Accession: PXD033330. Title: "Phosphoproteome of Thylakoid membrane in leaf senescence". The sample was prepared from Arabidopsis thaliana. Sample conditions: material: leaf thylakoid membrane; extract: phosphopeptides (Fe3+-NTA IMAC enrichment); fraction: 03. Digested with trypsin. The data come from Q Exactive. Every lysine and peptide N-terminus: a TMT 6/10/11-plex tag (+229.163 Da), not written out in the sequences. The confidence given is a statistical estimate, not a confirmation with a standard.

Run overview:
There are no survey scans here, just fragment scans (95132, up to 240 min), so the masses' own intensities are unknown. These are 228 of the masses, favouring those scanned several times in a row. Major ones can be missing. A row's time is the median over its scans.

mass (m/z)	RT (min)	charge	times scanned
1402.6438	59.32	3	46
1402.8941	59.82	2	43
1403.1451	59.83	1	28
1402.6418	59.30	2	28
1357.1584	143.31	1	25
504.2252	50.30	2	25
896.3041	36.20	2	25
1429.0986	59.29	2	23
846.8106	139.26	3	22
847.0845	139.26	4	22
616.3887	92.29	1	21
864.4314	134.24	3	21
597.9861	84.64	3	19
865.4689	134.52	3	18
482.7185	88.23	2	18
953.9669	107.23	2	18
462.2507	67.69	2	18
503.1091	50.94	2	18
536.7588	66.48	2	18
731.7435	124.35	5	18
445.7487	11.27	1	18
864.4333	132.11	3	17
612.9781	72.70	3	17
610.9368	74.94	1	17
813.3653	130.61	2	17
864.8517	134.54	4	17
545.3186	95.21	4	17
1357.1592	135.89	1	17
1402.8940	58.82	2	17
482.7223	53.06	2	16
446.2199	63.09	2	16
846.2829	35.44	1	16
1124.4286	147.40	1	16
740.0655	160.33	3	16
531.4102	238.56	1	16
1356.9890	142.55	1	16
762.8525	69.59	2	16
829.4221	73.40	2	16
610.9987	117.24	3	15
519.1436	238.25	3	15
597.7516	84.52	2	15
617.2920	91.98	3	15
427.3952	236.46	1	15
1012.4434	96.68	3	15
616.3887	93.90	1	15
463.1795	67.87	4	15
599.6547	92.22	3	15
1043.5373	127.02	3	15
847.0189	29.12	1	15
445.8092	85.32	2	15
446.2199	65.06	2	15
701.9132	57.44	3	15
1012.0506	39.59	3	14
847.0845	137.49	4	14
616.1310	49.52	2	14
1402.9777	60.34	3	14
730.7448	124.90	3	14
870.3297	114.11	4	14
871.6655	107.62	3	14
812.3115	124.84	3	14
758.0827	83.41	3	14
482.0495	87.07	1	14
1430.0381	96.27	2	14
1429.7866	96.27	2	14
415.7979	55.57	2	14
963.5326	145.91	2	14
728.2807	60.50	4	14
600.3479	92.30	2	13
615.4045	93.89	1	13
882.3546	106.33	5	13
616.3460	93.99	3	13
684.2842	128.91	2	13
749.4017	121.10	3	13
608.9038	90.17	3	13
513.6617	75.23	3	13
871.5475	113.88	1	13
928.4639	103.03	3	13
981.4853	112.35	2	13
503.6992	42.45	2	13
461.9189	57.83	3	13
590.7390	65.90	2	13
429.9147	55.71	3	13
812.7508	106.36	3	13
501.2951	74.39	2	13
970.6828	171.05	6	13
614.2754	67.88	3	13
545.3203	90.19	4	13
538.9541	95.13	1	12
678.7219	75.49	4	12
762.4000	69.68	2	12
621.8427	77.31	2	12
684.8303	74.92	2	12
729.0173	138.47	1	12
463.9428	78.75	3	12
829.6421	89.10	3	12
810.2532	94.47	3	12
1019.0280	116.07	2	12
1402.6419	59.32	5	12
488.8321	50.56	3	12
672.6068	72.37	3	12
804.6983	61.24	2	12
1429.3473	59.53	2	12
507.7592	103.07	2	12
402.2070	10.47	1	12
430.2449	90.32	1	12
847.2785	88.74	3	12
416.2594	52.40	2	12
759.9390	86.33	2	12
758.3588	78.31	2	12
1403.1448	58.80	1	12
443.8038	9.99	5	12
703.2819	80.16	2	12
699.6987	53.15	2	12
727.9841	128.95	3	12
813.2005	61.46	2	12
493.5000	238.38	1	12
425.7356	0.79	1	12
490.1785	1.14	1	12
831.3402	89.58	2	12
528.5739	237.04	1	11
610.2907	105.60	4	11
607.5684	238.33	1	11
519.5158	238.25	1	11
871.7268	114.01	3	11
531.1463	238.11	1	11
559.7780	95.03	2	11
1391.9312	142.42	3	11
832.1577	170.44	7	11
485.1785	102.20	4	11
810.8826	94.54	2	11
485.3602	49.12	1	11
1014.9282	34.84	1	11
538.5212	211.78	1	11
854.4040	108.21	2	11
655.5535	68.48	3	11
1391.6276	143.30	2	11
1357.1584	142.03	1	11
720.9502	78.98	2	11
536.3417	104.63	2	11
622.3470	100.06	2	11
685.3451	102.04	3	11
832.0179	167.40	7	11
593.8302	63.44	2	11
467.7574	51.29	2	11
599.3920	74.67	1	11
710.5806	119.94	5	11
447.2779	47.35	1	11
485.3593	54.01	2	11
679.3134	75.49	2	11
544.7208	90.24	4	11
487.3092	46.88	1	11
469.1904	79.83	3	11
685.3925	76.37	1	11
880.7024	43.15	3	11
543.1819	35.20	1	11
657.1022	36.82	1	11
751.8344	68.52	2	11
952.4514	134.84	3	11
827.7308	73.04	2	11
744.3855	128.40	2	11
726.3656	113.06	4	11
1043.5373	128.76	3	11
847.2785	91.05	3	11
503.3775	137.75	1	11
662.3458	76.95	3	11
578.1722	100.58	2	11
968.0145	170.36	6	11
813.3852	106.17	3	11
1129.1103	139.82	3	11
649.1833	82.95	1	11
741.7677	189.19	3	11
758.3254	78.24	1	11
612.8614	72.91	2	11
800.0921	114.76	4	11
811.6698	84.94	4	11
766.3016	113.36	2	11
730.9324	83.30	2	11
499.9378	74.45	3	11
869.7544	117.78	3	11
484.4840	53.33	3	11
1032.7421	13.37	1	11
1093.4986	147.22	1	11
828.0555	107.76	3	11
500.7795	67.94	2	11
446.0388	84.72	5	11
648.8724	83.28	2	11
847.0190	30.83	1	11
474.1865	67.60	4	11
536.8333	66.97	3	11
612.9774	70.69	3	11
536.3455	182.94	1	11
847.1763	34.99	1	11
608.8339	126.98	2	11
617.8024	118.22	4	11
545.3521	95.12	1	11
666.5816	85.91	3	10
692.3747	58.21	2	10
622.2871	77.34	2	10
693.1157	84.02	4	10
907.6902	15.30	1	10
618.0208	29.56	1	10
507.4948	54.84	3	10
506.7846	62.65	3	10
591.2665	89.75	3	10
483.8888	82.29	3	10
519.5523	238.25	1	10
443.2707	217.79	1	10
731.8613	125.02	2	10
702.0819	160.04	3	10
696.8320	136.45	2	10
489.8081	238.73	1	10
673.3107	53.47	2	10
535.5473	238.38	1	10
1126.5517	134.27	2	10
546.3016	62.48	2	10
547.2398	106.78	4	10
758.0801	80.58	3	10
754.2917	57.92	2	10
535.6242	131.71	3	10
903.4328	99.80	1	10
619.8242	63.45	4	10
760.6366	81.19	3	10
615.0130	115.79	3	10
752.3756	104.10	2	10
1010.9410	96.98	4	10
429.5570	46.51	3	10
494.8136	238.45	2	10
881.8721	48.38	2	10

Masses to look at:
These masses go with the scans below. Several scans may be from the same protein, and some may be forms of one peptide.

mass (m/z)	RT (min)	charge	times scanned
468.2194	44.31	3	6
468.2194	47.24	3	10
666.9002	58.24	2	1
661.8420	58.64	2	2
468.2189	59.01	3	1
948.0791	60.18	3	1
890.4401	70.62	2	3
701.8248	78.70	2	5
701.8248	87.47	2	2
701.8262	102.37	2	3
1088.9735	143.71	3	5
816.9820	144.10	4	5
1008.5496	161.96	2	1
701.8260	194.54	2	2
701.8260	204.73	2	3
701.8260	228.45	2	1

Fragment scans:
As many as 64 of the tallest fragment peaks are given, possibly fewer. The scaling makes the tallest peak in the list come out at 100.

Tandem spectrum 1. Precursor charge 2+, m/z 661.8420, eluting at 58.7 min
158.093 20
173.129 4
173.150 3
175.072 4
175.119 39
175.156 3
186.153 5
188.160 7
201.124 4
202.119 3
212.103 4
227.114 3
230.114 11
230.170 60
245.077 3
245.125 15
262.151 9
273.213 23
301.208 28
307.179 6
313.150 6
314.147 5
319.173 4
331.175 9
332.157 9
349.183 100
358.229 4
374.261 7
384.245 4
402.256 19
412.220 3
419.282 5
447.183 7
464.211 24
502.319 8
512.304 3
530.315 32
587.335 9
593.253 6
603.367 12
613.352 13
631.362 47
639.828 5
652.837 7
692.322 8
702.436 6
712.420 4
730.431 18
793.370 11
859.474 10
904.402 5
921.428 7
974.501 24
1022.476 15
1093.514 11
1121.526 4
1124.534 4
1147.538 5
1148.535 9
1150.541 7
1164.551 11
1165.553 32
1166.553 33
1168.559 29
Fragment assignments:
175.119	y1+ +R
262.151	y2+ +S
349.183	y3+ +S
464.211	y4+ +D
593.253	y5+ +E
692.322	y6+ +V
793.370	y7+ +T
921.428	y8+ +Q
1022.476	y9+ +T
301.208	b1+ +A
402.256	b2+ +T
530.315	b3+ +Q
631.362	b4+ +T
730.431	b5+ +V
859.474	b6+ +E
974.501	b7+ +D
158.093	y1-NH3+
245.125	y2-NH3+
331.175	y3-H2O+
332.157	y3-NH3+
447.183	y4-NH3+
904.402	y8-NH3+
384.245	b2-H2O+
512.304	b3-H2O+
613.352	b4-H2O+
712.420	b5-H2O+
273.213	a1+
374.261	a2+
502.319	a3+
603.367	a4+
702.436	a5+
652.837	precursor-H2O++
173.129	int. TV-CO
175.072	int. SS
201.124	int. TV
202.119	int. TQ-CO
212.103	int. TQ-H2O
230.114	int. TQ
245.077	int. ED
230.170	cleaved tag
Candidate: ATQTVEDSSR
Confidence: 0.99
From: Photosystem II reaction center protein H (psbH, P56780)

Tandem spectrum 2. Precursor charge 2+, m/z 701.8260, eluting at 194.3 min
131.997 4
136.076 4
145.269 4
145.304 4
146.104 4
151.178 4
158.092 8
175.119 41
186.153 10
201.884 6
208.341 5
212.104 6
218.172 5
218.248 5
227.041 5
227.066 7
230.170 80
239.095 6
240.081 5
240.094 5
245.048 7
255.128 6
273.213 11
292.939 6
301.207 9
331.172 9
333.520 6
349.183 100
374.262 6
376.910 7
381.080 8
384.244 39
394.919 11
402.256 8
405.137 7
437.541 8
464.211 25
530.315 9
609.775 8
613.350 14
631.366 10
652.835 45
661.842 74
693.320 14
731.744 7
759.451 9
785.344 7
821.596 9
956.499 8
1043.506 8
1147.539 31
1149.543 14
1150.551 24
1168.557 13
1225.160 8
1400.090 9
Relative to scan 1, this peptide measures about 79.97 Da heavier. The peaks in common include scan 1's b1+, b2+, b3+, y1+, y3+ and y4+.
Fragment assignments:
175.119	y1+ +R
349.183	y3+ +SS
464.211	y4+ +D
301.207	b1+ +A
402.256	b2+ +T
530.315	b3+ +Q
158.092	y1-NH3+
331.172	y3-H2O+
384.244	b2-H2O+
613.350	b4-H3PO4+
956.499	b7-H3PO4+
273.213	a1+
374.262	a2+
652.835	precursor-H3PO4++
693.320	precursor-NH3++
230.170	cleaved tag
Candidate: ATQT[+79.9663]VEDSSR
Confidence: 0.90
Alternative assignments: AT[+79.9663]QTVEDSSR (0.10)
The fragments leave the site open.
From: Photosystem II reaction center protein H (psbH, P56780)

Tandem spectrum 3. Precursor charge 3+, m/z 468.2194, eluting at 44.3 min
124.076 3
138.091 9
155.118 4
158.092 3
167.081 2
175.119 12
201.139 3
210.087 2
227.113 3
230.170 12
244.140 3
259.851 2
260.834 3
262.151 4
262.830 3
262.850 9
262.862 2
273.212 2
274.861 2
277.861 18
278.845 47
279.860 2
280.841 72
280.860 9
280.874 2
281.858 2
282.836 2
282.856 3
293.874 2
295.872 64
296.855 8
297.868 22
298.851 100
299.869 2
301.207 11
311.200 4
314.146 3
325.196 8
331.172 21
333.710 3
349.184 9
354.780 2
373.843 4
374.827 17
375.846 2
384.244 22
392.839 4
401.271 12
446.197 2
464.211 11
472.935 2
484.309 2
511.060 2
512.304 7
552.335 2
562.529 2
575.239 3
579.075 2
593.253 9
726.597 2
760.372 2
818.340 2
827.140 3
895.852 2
Same neutral mass as scan 2, at another charge, but 150 min earlier. A modification may sit on another residue here, which would move the fragments between the two sites. Shared peaks include that scan's b1+, y1+, y3+ and y4+.
Fragment assignments:
175.119	y1+ +R
262.151	y2+ +S
349.184	y3+ +S
464.211	y4+ +D
593.253	y5+ +E
301.207	b1+ +A
158.092	y1-NH3+
244.140	y2-H2O+
331.172	y3-H2O+
446.197	y4-H2O+
575.239	y5-H2O+
384.244	b2-H3PO4+
512.304	b3-H3PO4+
273.212	a1+
230.170	cleaved tag
Candidate: AT[+79.9663]QTVEDSSR
Confidence: 0.80
Alternative assignments: ATQT[+79.9663]VEDSSR (0.20)
The fragments leave the site open.
From: Photosystem II reaction center protein H (psbH, P56780)

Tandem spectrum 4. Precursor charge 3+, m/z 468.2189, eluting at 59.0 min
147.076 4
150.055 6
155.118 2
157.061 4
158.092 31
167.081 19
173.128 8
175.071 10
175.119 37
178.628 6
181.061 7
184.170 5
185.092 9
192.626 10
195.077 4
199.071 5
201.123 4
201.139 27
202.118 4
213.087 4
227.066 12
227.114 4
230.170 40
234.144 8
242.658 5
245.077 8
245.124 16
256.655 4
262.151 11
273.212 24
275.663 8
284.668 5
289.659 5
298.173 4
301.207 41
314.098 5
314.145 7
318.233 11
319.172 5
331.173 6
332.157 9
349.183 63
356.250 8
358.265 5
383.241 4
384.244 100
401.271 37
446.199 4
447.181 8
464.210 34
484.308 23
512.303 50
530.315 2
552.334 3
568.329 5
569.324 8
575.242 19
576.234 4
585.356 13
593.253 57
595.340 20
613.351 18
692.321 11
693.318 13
The same neutral mass as scan 2, in a different charge state, but 135 min earlier. A modification may sit on another residue here, which would move the fragments between the two sites. Shared peaks include scan 2's b1+, y1+, y3+ and y4+.
Fragment assignments:
175.119	y1+ +R
262.151	y2+ +S
349.183	y3+ +S
464.210	y4+ +D
593.253	y5+ +E
692.321	y6+ +V
301.207	b1+ +A
158.092	y1-NH3+
245.124	y2-NH3+
331.173	y3-H2O+
332.157	y3-NH3+
446.199	y4-H2O+
447.181	y4-NH3+
575.242	y5-H2O+
384.244	b2-H3PO4+
512.303	b3-H3PO4+
613.351	b4-H3PO4+
693.318	b4-H2O+
273.212	a1+
147.076	int. SS-CO
157.061	int. SS-H2O
173.128	int. TV-CO
175.071	int. SS
201.123	int. TV
227.066	int. ED-H2O
245.077	int. ED
230.170	cleaved tag
Candidate: AT[+79.9663]QTVEDSSR
Confidence: 0.98
From: Photosystem II reaction center protein H (psbH, P56780)

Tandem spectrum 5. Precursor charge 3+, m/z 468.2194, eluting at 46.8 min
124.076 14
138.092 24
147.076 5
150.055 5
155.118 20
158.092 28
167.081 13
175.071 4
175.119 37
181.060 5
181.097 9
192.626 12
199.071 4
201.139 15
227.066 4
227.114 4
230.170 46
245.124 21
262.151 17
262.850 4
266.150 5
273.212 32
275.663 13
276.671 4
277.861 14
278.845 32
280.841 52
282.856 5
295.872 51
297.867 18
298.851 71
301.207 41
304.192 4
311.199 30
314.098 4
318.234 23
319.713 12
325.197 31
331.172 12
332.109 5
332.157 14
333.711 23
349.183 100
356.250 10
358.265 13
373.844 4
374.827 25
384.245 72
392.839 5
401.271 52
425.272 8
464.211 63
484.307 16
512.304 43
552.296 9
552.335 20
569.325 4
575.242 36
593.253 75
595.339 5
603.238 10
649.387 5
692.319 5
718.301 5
The same neutral mass as scan 2, at another charge, but 148 min earlier. A modification may sit on another residue here, which would move the fragments between the two sites. The peaks in common include scan 2's b1+, y1+, y3+ and y4+.
Fragment assignments:
175.119	y1+ +R
262.151	y2+ +S
349.183	y3+ +S
464.211	y4+ +D
593.253	y5+ +E
692.319	y6+ +V
301.207	b1+ +A
158.092	y1-NH3+
245.124	y2-NH3+
331.172	y3-H2O+
332.157	y3-NH3+
575.242	y5-H2O+
384.245	b2-H3PO4+
512.304	b3-H3PO4+
273.212	a1+
147.076	int. SS-CO
175.071	int. SS
314.098	int. EDS-H2O
332.109	int. EDS
230.170	cleaved tag
Candidate: AT[+79.9663]QTVEDSSR
Confidence: 0.90
Alternative assignments: ATQT[+79.9663]VEDSSR (0.05)
The fragments leave the site open.
From: Photosystem II reaction center protein H (psbH, P56780)

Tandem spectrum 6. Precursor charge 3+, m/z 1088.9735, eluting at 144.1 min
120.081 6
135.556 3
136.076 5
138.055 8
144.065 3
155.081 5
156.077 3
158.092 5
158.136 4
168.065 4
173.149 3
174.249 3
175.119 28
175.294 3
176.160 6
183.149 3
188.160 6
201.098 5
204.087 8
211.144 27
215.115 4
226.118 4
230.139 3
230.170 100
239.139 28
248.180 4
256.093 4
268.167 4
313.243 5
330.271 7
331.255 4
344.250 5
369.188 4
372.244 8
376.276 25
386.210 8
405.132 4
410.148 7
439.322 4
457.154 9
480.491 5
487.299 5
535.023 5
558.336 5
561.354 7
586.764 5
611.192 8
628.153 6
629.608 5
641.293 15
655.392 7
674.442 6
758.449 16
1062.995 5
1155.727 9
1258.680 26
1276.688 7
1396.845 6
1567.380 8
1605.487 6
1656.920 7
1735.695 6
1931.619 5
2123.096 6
Fragment assignments:
376.276	y1+ +K
561.354	y3+ +GQ
674.442	y4+ +L
1155.727	y9+
372.244	b2+ +AA
344.250	a2+
230.170	cleaved tag
Candidate: AAAS[+79.9663]KTIEVEVDKPLGLTLGQK
Confidence: 0.30
Alternative assignments: AAASKT[+79.9663]IEVEVDKPLGLTLGQK (0.30)
The fragments leave the site open.
From: Rubredoxin family protein (AN1_LOCUS22495, A0A5S9Y595), if the peptide is right

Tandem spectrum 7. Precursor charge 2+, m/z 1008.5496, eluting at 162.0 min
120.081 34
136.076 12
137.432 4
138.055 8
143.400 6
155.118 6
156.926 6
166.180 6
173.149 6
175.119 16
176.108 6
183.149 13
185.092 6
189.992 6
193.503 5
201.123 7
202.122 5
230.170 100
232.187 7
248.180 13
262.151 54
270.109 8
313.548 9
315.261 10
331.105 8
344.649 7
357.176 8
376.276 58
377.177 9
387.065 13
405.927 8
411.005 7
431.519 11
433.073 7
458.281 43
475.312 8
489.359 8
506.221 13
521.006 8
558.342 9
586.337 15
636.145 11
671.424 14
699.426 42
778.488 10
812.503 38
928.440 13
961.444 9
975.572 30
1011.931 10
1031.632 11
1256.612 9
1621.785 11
Fragment assignments:
175.119	y1+ +R
262.151	y2+ +S
377.177	y3+ +D
506.221	y4+ +E
928.440	y8+
458.281	b2+ +LD
586.337	b3+ +Q
699.426	b4+ +L
812.503	b5+ +I
975.572	b6+ +Y
315.261	a1+
558.342	a3+
671.424	a4+
357.176	int. DQL
136.076	imm(Y)
230.170	cleaved tag
Candidate: LDQLIYIPLPDEDSR
Confidence: 0.99
From: Cell division control protein 48 homolog A (CDC48A, P54609) (or a close relative)

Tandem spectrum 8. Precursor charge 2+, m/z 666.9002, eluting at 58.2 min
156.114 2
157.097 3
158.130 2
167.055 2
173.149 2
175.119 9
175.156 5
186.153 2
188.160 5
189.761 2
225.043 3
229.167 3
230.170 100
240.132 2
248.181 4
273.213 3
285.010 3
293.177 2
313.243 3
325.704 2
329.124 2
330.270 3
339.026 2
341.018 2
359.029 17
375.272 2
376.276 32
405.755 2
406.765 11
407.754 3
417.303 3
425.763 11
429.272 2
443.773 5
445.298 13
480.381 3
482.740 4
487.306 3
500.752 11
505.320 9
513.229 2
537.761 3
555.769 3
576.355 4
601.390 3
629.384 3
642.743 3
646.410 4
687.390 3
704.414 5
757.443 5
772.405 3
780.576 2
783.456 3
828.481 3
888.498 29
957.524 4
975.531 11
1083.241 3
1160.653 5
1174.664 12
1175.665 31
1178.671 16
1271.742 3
Fragment assignments:
376.276	y1+ +K
505.320	y2+ +E
576.355	y3+ +A
757.443	b4+
828.481	b5+ +A
957.524	b6+ +E
487.306	y2-H2O+
230.170	cleaved tag
Candidate: LEERAEK
Confidence: 0.30
Alternative assignments: REEIAEK (0.20); SLGGAAAAEK (0.10)
More than one sequence is compatible with the scan.

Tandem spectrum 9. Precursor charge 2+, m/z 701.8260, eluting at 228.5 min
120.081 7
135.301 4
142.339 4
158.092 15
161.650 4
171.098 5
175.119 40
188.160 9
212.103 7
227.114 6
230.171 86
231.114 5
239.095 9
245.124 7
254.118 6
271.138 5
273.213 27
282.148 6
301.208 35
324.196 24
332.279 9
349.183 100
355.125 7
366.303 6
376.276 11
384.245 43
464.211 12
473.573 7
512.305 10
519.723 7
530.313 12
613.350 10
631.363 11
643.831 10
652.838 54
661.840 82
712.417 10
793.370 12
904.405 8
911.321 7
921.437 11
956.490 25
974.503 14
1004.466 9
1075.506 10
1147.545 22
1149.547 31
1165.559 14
Same precursor as scan 2, but 34 min later. A modification may sit on another residue here, which would move the fragments between the two sites. Recurring here: that scan's b1+, y1+, y3+ and y4+.
Fragment assignments:
175.119	y1+ +R
349.183	y3+ +SS
464.211	y4+ +D
793.370	y7+ +TVE
921.437	y8+ +Q
301.208	b1+ +A
158.092	y1-NH3+
245.124	y2-NH3+
904.405	y8-NH3+
1004.466	y9-H3PO4+
384.245	b2-H3PO4+
512.305	b3-H3PO4+
613.350	b4-H3PO4+
712.417	b5-H3PO4+
956.490	b7-H3PO4+
273.213	a1+
652.838	precursor-H3PO4++
230.171	cleaved tag
Candidate: AT[+79.9663]QTVEDSSR
Confidence: 0.99
From: Photosystem II reaction center protein H (psbH, P56780)

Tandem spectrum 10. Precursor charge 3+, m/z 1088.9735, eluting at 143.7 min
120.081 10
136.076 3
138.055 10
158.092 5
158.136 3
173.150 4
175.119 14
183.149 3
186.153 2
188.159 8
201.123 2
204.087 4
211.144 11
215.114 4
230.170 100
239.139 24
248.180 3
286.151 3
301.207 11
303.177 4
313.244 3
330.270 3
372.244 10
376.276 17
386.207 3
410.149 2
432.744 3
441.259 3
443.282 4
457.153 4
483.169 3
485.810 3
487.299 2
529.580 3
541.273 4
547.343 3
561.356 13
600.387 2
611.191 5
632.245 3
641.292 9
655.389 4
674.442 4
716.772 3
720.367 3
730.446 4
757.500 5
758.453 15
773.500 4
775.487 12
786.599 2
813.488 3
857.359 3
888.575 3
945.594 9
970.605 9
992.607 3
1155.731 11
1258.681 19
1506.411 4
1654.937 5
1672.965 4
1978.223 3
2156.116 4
Fragment assignments:
376.276	y1+ +K
561.356	y3+ +GQ
674.442	y4+ +L
775.487	y5+ +T
888.575	y6+ +L
945.594	y7+ +G
1155.731	y9+ +PL
301.207	b1+ +A
372.244	b2+ +A
443.282	b3+ +A
970.605	b6-H3PO4+
485.810	b6-H3PO4++
1654.937	b12-H3PO4+
230.170	cleaved tag
Candidate: AAASKT[+79.9663]IEVEVDKPLGLTLGQK
Confidence: 0.55
Alternative assignments: AAAS[+79.9663]KTIEVEVDKPLGLTLGQK (0.45)
The fragments leave the site open.
From: Rubredoxin family protein (AN1_LOCUS22495, A0A5S9Y595)

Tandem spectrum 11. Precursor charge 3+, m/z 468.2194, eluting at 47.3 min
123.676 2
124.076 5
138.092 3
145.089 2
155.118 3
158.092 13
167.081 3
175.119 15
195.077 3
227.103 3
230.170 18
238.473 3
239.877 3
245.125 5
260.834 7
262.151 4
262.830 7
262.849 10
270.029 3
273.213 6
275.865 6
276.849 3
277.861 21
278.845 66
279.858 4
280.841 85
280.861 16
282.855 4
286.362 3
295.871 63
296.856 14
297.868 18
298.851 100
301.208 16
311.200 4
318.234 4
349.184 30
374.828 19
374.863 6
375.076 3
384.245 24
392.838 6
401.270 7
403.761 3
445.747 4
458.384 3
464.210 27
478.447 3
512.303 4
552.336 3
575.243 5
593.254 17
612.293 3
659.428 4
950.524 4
The same precursor as scan 5. Recurring here: that scan's b1+, y1+, y2+, y3+, y4+ and y5+.
Fragment assignments:
175.119	y1+ +R
262.151	y2+ +S
349.184	y3+ +S
464.210	y4+ +D
593.254	y5+ +E
301.208	b1+ +A
158.092	y1-NH3+
245.125	y2-NH3+
575.243	y5-H2O+
384.245	b2-H3PO4+
512.303	b3-H3PO4+
273.213	a1+
230.170	cleaved tag
Candidate: AT[+79.9663]QTVEDSSR
Confidence: 0.75
Alternative assignments: ATQT[+79.9663]VEDSSR (0.20)
The fragments leave the site open.
From: Photosystem II reaction center protein H (psbH, P56780)

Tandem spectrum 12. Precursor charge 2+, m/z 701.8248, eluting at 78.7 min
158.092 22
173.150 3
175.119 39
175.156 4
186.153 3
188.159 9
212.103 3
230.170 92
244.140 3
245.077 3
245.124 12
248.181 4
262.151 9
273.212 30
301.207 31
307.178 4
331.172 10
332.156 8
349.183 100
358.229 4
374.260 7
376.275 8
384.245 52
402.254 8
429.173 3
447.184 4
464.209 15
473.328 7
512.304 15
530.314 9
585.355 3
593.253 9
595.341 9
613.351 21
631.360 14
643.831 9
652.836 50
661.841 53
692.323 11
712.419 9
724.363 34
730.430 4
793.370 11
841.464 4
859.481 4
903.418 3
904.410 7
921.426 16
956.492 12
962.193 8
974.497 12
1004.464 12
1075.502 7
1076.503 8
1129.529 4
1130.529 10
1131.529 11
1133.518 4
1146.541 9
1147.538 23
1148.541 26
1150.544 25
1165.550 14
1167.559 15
Same neutral mass as scan 4, at another charge, but 20 min later. The peaks in common include scan 4's b1+, y1+, y2+, y3+, y4+, y5+ and y6+.
Fragment assignments:
175.119	y1+ +R
262.151	y2+ +S
349.183	y3+ +S
464.209	y4+ +D
593.253	y5+ +E
692.323	y6+ +V
793.370	y7+ +T
921.426	y8+ +Q
301.207	b1+ +A
158.092	y1-NH3+
244.140	y2-H2O+
245.124	y2-NH3+
331.172	y3-H2O+
332.156	y3-NH3+
447.184	y4-NH3+
903.418	y8-H2O+
1004.464	y9-H3PO4+
384.245	b2-H3PO4+
512.304	b3-H3PO4+
613.351	b4-H3PO4+
712.419	b5-H3PO4+
841.464	b6-H3PO4+
956.492	b7-H3PO4+
273.212	a1+
652.836	precursor-H3PO4++
245.077	int. ED
230.170	cleaved tag
Candidate: AT[+79.9663]QTVEDSSR
Confidence: 0.95
From: Photosystem II reaction center protein H (psbH, P56780)

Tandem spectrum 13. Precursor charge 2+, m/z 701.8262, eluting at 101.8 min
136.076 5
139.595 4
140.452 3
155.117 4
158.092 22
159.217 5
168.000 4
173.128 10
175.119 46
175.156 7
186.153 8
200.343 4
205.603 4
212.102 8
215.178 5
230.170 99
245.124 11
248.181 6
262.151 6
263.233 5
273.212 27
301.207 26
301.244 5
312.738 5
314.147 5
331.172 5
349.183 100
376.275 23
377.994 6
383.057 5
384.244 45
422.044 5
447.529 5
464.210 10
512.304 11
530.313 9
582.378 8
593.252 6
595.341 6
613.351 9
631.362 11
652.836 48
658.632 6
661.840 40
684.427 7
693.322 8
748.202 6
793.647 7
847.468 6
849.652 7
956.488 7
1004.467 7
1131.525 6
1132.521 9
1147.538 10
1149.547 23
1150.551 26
The same precursor as scan 2, but 92 min earlier. A modification may sit on another residue here, which would move the fragments between the two sites. Shared peaks include that scan's b1+, y1+, y3+ and y4+.
Fragment assignments:
175.119	y1+ +R
262.151	y2+ +S
349.183	y3+ +S
464.210	y4+ +D
593.252	y5+ +E
301.207	b1+ +A
158.092	y1-NH3+
245.124	y2-NH3+
331.172	y3-H2O+
1004.467	y9-H3PO4+
384.244	b2-H3PO4+
512.304	b3-H3PO4+
613.351	b4-H3PO4+
956.488	b7-H3PO4+
273.212	a1+
652.836	precursor-H3PO4++
230.170	cleaved tag
Candidate: AT[+79.9663]QTVEDSSR
Confidence: 0.65
Alternative assignments: ATQT[+79.9663]VEDSSR (0.30)
The fragments leave the site open.
From: Photosystem II reaction center protein H (psbH, P56780)

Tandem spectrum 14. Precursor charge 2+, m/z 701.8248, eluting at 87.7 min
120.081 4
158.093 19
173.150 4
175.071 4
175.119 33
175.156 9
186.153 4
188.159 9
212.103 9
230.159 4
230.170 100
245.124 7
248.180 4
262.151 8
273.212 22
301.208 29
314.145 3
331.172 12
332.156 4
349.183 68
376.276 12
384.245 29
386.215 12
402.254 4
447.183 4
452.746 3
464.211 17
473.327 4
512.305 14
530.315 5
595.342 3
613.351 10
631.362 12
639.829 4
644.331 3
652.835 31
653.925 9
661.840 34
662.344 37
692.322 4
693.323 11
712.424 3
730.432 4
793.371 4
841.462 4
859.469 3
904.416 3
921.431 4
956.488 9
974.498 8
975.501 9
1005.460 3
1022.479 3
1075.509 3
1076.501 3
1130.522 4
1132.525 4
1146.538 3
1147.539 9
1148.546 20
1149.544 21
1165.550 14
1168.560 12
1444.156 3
The same precursor as scan 12, but 9 min later. The peaks in common include scan 12's b1+, y1+, y2+, y3+, y4+, y6+, y7+ and y8+.
Fragment assignments:
175.119	y1+ +R
262.151	y2+ +S
349.183	y3+ +S
464.211	y4+ +D
692.322	y6+ +VE
793.371	y7+ +T
921.431	y8+ +Q
301.208	b1+ +A
158.093	y1-NH3+
245.124	y2-NH3+
331.172	y3-H2O+
332.156	y3-NH3+
447.183	y4-NH3+
384.245	b2-H3PO4+
512.305	b3-H3PO4+
613.351	b4-H3PO4+
712.424	b5-H3PO4+
841.462	b6-H3PO4+
956.488	b7-H3PO4+
273.212	a1+
652.835	precursor-H3PO4++
175.071	int. SS
230.170	cleaved tag
Candidate: AT[+79.9663]QTVEDSSR
Confidence: 0.98
From: Photosystem II reaction center protein H (psbH, P56780)

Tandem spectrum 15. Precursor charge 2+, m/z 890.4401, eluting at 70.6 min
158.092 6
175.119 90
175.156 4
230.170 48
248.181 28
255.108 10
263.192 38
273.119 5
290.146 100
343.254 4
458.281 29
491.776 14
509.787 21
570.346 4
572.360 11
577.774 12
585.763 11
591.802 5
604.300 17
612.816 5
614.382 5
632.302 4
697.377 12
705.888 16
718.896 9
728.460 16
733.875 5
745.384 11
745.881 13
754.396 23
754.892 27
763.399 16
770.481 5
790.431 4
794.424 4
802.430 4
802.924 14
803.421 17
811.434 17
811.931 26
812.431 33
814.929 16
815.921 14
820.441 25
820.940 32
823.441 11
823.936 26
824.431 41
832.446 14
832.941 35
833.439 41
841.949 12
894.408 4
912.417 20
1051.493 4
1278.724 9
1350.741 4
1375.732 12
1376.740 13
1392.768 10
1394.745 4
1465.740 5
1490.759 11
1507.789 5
Fragment assignments:
175.119	y1+ +R
290.146	y2+ +D
632.302	y6+
343.254	b1+ +L
458.281	b2+ +D
614.382	b3+ +R
770.481	b4+ +R
158.092	y1-NH3+
273.119	y2-NH3+
912.417	y9-H3PO4+
612.816	y11-H3PO4++
1392.768	b11-H3PO4+
1507.789	b12-H3PO4+
754.396	b12-H3PO4++
230.170	cleaved tag
754.892	b12-H3PO4++ isotope
Candidate: LDRRPS[+79.9663]NVAGDDR
Confidence: 0.99
From: Eukaryotic translation initiation factor 4G (EIF4G, Q76E23)

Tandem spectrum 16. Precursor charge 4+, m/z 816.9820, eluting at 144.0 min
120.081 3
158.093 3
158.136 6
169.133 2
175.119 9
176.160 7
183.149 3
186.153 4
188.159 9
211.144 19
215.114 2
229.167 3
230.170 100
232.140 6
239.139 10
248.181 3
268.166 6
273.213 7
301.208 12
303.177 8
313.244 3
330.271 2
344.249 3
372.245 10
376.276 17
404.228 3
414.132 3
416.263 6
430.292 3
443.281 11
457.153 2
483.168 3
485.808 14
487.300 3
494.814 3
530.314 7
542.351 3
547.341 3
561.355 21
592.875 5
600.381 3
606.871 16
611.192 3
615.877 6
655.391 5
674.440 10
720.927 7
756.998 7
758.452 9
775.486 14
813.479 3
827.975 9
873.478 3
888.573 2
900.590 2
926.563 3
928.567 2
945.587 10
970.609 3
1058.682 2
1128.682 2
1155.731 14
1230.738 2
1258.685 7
Fragment assignments:
376.276	y1+ +K
561.355	y3+ +GQ
674.440	y4+ +L
775.486	y5+ +T
888.573	y6+ +L
945.587	y7+ +G
1058.682	y8+ +L
1155.731	y9+ +P
756.998	y10++ +K
928.567	y13++ +EVD
301.208	b1+ +A
372.245	b2+ +A
443.281	b3+ +A
530.314	b4+ +S
970.609	b6-H3PO4+
485.808	b6-H3PO4++
542.351	b7-H3PO4++
606.871	b8-H3PO4++
720.927	b10-H3PO4++
827.975	b12-H3PO4++
273.213	a1+
344.249	a2+
183.149	int. PL-CO
211.144	int. PL
268.166	int. PLG
230.170	cleaved tag
Candidate: AAASKT[+79.9663]IEVEVDKPLGLTLGQK
Confidence: 0.95
Alternative assignments: AAAS[+79.9663]KTIEVEVDKPLGLTLGQK (0.05)
The fragments leave the site open.
From: Rubredoxin family protein (AN1_LOCUS22495, A0A5S9Y595)

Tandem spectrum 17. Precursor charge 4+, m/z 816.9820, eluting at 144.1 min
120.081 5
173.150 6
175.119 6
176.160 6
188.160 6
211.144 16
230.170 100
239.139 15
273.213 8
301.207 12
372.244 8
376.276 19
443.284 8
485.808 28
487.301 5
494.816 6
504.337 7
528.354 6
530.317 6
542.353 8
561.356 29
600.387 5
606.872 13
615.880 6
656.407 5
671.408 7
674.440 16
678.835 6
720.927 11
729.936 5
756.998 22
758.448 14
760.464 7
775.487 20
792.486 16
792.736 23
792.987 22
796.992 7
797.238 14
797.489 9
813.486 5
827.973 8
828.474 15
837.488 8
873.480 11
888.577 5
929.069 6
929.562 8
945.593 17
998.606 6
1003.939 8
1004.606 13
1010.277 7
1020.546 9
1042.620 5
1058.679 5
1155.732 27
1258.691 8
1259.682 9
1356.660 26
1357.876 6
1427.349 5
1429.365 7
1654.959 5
The same precursor as scan 16 and at about the same time. Recurring here: that scan's y3+, y4+, y5+, y6+, y7+, y8+, y9+ and y10++.
Fragment assignments:
376.276	y1+ +K
504.337	y2+ +Q
561.356	y3+ +G
674.440	y4+ +L
775.487	y5+ +T
888.577	y6+ +L
945.593	y7+ +G
1058.679	y8+ +L
1155.732	y9+ +P
756.998	y10++ +K
1042.620	y15++
301.207	b1+ +A
372.244	b2+ +A
443.284	b3+ +A
530.317	b4+ +S
485.808	b6-H3PO4++
542.353	b7-H3PO4++
606.872	b8-H3PO4++
656.407	b9-H3PO4++
720.927	b10-H3PO4++
827.973	b12-H3PO4++
273.213	a1+
792.486	precursor-H3PO4++++
211.144	int. PL
230.170	cleaved tag
792.736	precursor-H3PO4++++ isotope
792.987	precursor-H3PO4++++ 2nd isotope
828.474	b12-H3PO4++ isotope
Candidate: AAASKT[+79.9663]IEVEVDKPLGLTLGQK
Confidence: 0.85
Alternative assignments: AAAS[+79.9663]KTIEVEVDKPLGLTLGQK (0.10)
The fragments leave the site open.
From: Rubredoxin family protein (AN1_LOCUS22495, A0A5S9Y595)

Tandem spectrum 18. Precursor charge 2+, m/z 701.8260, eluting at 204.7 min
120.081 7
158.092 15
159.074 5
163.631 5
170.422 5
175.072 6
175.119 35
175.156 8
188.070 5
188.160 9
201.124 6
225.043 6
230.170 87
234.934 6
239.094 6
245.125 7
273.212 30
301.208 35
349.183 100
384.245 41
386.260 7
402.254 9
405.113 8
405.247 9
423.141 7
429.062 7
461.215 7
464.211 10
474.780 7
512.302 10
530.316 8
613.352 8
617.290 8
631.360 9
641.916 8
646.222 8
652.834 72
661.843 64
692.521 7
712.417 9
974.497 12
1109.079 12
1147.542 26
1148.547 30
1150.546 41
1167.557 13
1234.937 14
The same precursor as scan 2, but 10 min later. Recurring here: scan 2's b1+, b2+, b3+, y1+, y3+ and y4+.
Fragment assignments:
175.119	y1+ +R
349.183	y3+ +SS
464.211	y4+ +D
301.208	b1+ +A
402.254	b2+ +T
530.316	b3+ +Q
158.092	y1-NH3+
245.125	y2-NH3+
384.245	b2-H2O+
512.302	b3-H2O+
613.352	b4-H3PO4+
712.417	b5-H3PO4+
273.212	a1+
652.834	precursor-H3PO4++
175.072	int. SS
230.170	cleaved tag
Candidate: ATQT[+79.9663]VEDSSR
Confidence: 0.90
Alternative assignments: AT[+79.9663]QTVEDSSR (0.05)
The fragments leave the site open.
From: Photosystem II reaction center protein H (psbH, P56780)

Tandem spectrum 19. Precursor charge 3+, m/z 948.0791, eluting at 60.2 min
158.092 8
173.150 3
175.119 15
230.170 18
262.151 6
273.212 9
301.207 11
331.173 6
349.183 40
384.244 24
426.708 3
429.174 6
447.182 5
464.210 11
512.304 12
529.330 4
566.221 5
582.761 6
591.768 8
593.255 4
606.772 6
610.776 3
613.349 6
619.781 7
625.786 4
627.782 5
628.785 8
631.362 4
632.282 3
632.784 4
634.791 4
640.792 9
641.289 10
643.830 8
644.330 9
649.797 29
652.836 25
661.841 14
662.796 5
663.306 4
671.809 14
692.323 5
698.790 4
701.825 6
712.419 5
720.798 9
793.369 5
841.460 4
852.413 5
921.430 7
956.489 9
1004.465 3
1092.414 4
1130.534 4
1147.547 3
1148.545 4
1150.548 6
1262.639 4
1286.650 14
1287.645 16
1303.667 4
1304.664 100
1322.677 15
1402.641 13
Fragment assignments: none made
Candidate: none found

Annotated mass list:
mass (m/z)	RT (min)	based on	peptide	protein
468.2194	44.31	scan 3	AT[+79.9663]QTVEDSSR (site uncertain)	psbH
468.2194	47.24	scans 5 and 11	AT[+79.9663]QTVEDSSR (site uncertain)	psbH
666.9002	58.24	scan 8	LEERAEK (only a guess)	-
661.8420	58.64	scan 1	ATQTVEDSSR	psbH
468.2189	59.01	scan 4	AT[+79.9663]QTVEDSSR	psbH
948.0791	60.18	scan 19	unlabelled	-
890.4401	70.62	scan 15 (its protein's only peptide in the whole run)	LDRRPS[+79.9663]NVAGDDR	EIF4G (rests on one peptide)
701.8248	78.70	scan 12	AT[+79.9663]QTVEDSSR	psbH
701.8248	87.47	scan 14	AT[+79.9663]QTVEDSSR	psbH
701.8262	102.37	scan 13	AT[+79.9663]QTVEDSSR (site uncertain)	psbH
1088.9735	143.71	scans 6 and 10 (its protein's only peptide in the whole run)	AAASKT[+79.9663]IEVEVDKPLGLTLGQK (site uncertain)	Rubredoxin family protein (A0A5S9Y595) (rests on one peptide)
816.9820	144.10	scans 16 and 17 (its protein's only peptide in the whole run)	AAASKT[+79.9663]IEVEVDKPLGLTLGQK (site uncertain)	Rubredoxin family protein (A0A5S9Y595) (rests on one peptide)
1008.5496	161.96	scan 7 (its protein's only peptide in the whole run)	LDQLIYIPLPDEDSR	CDC48A (or a close relative) (rests on one peptide)
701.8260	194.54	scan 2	ATQT[+79.9663]VEDSSR (site uncertain)	psbH
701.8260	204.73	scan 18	ATQT[+79.9663]VEDSSR (site uncertain)	psbH
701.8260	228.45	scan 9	AT[+79.9663]QTVEDSSR	psbH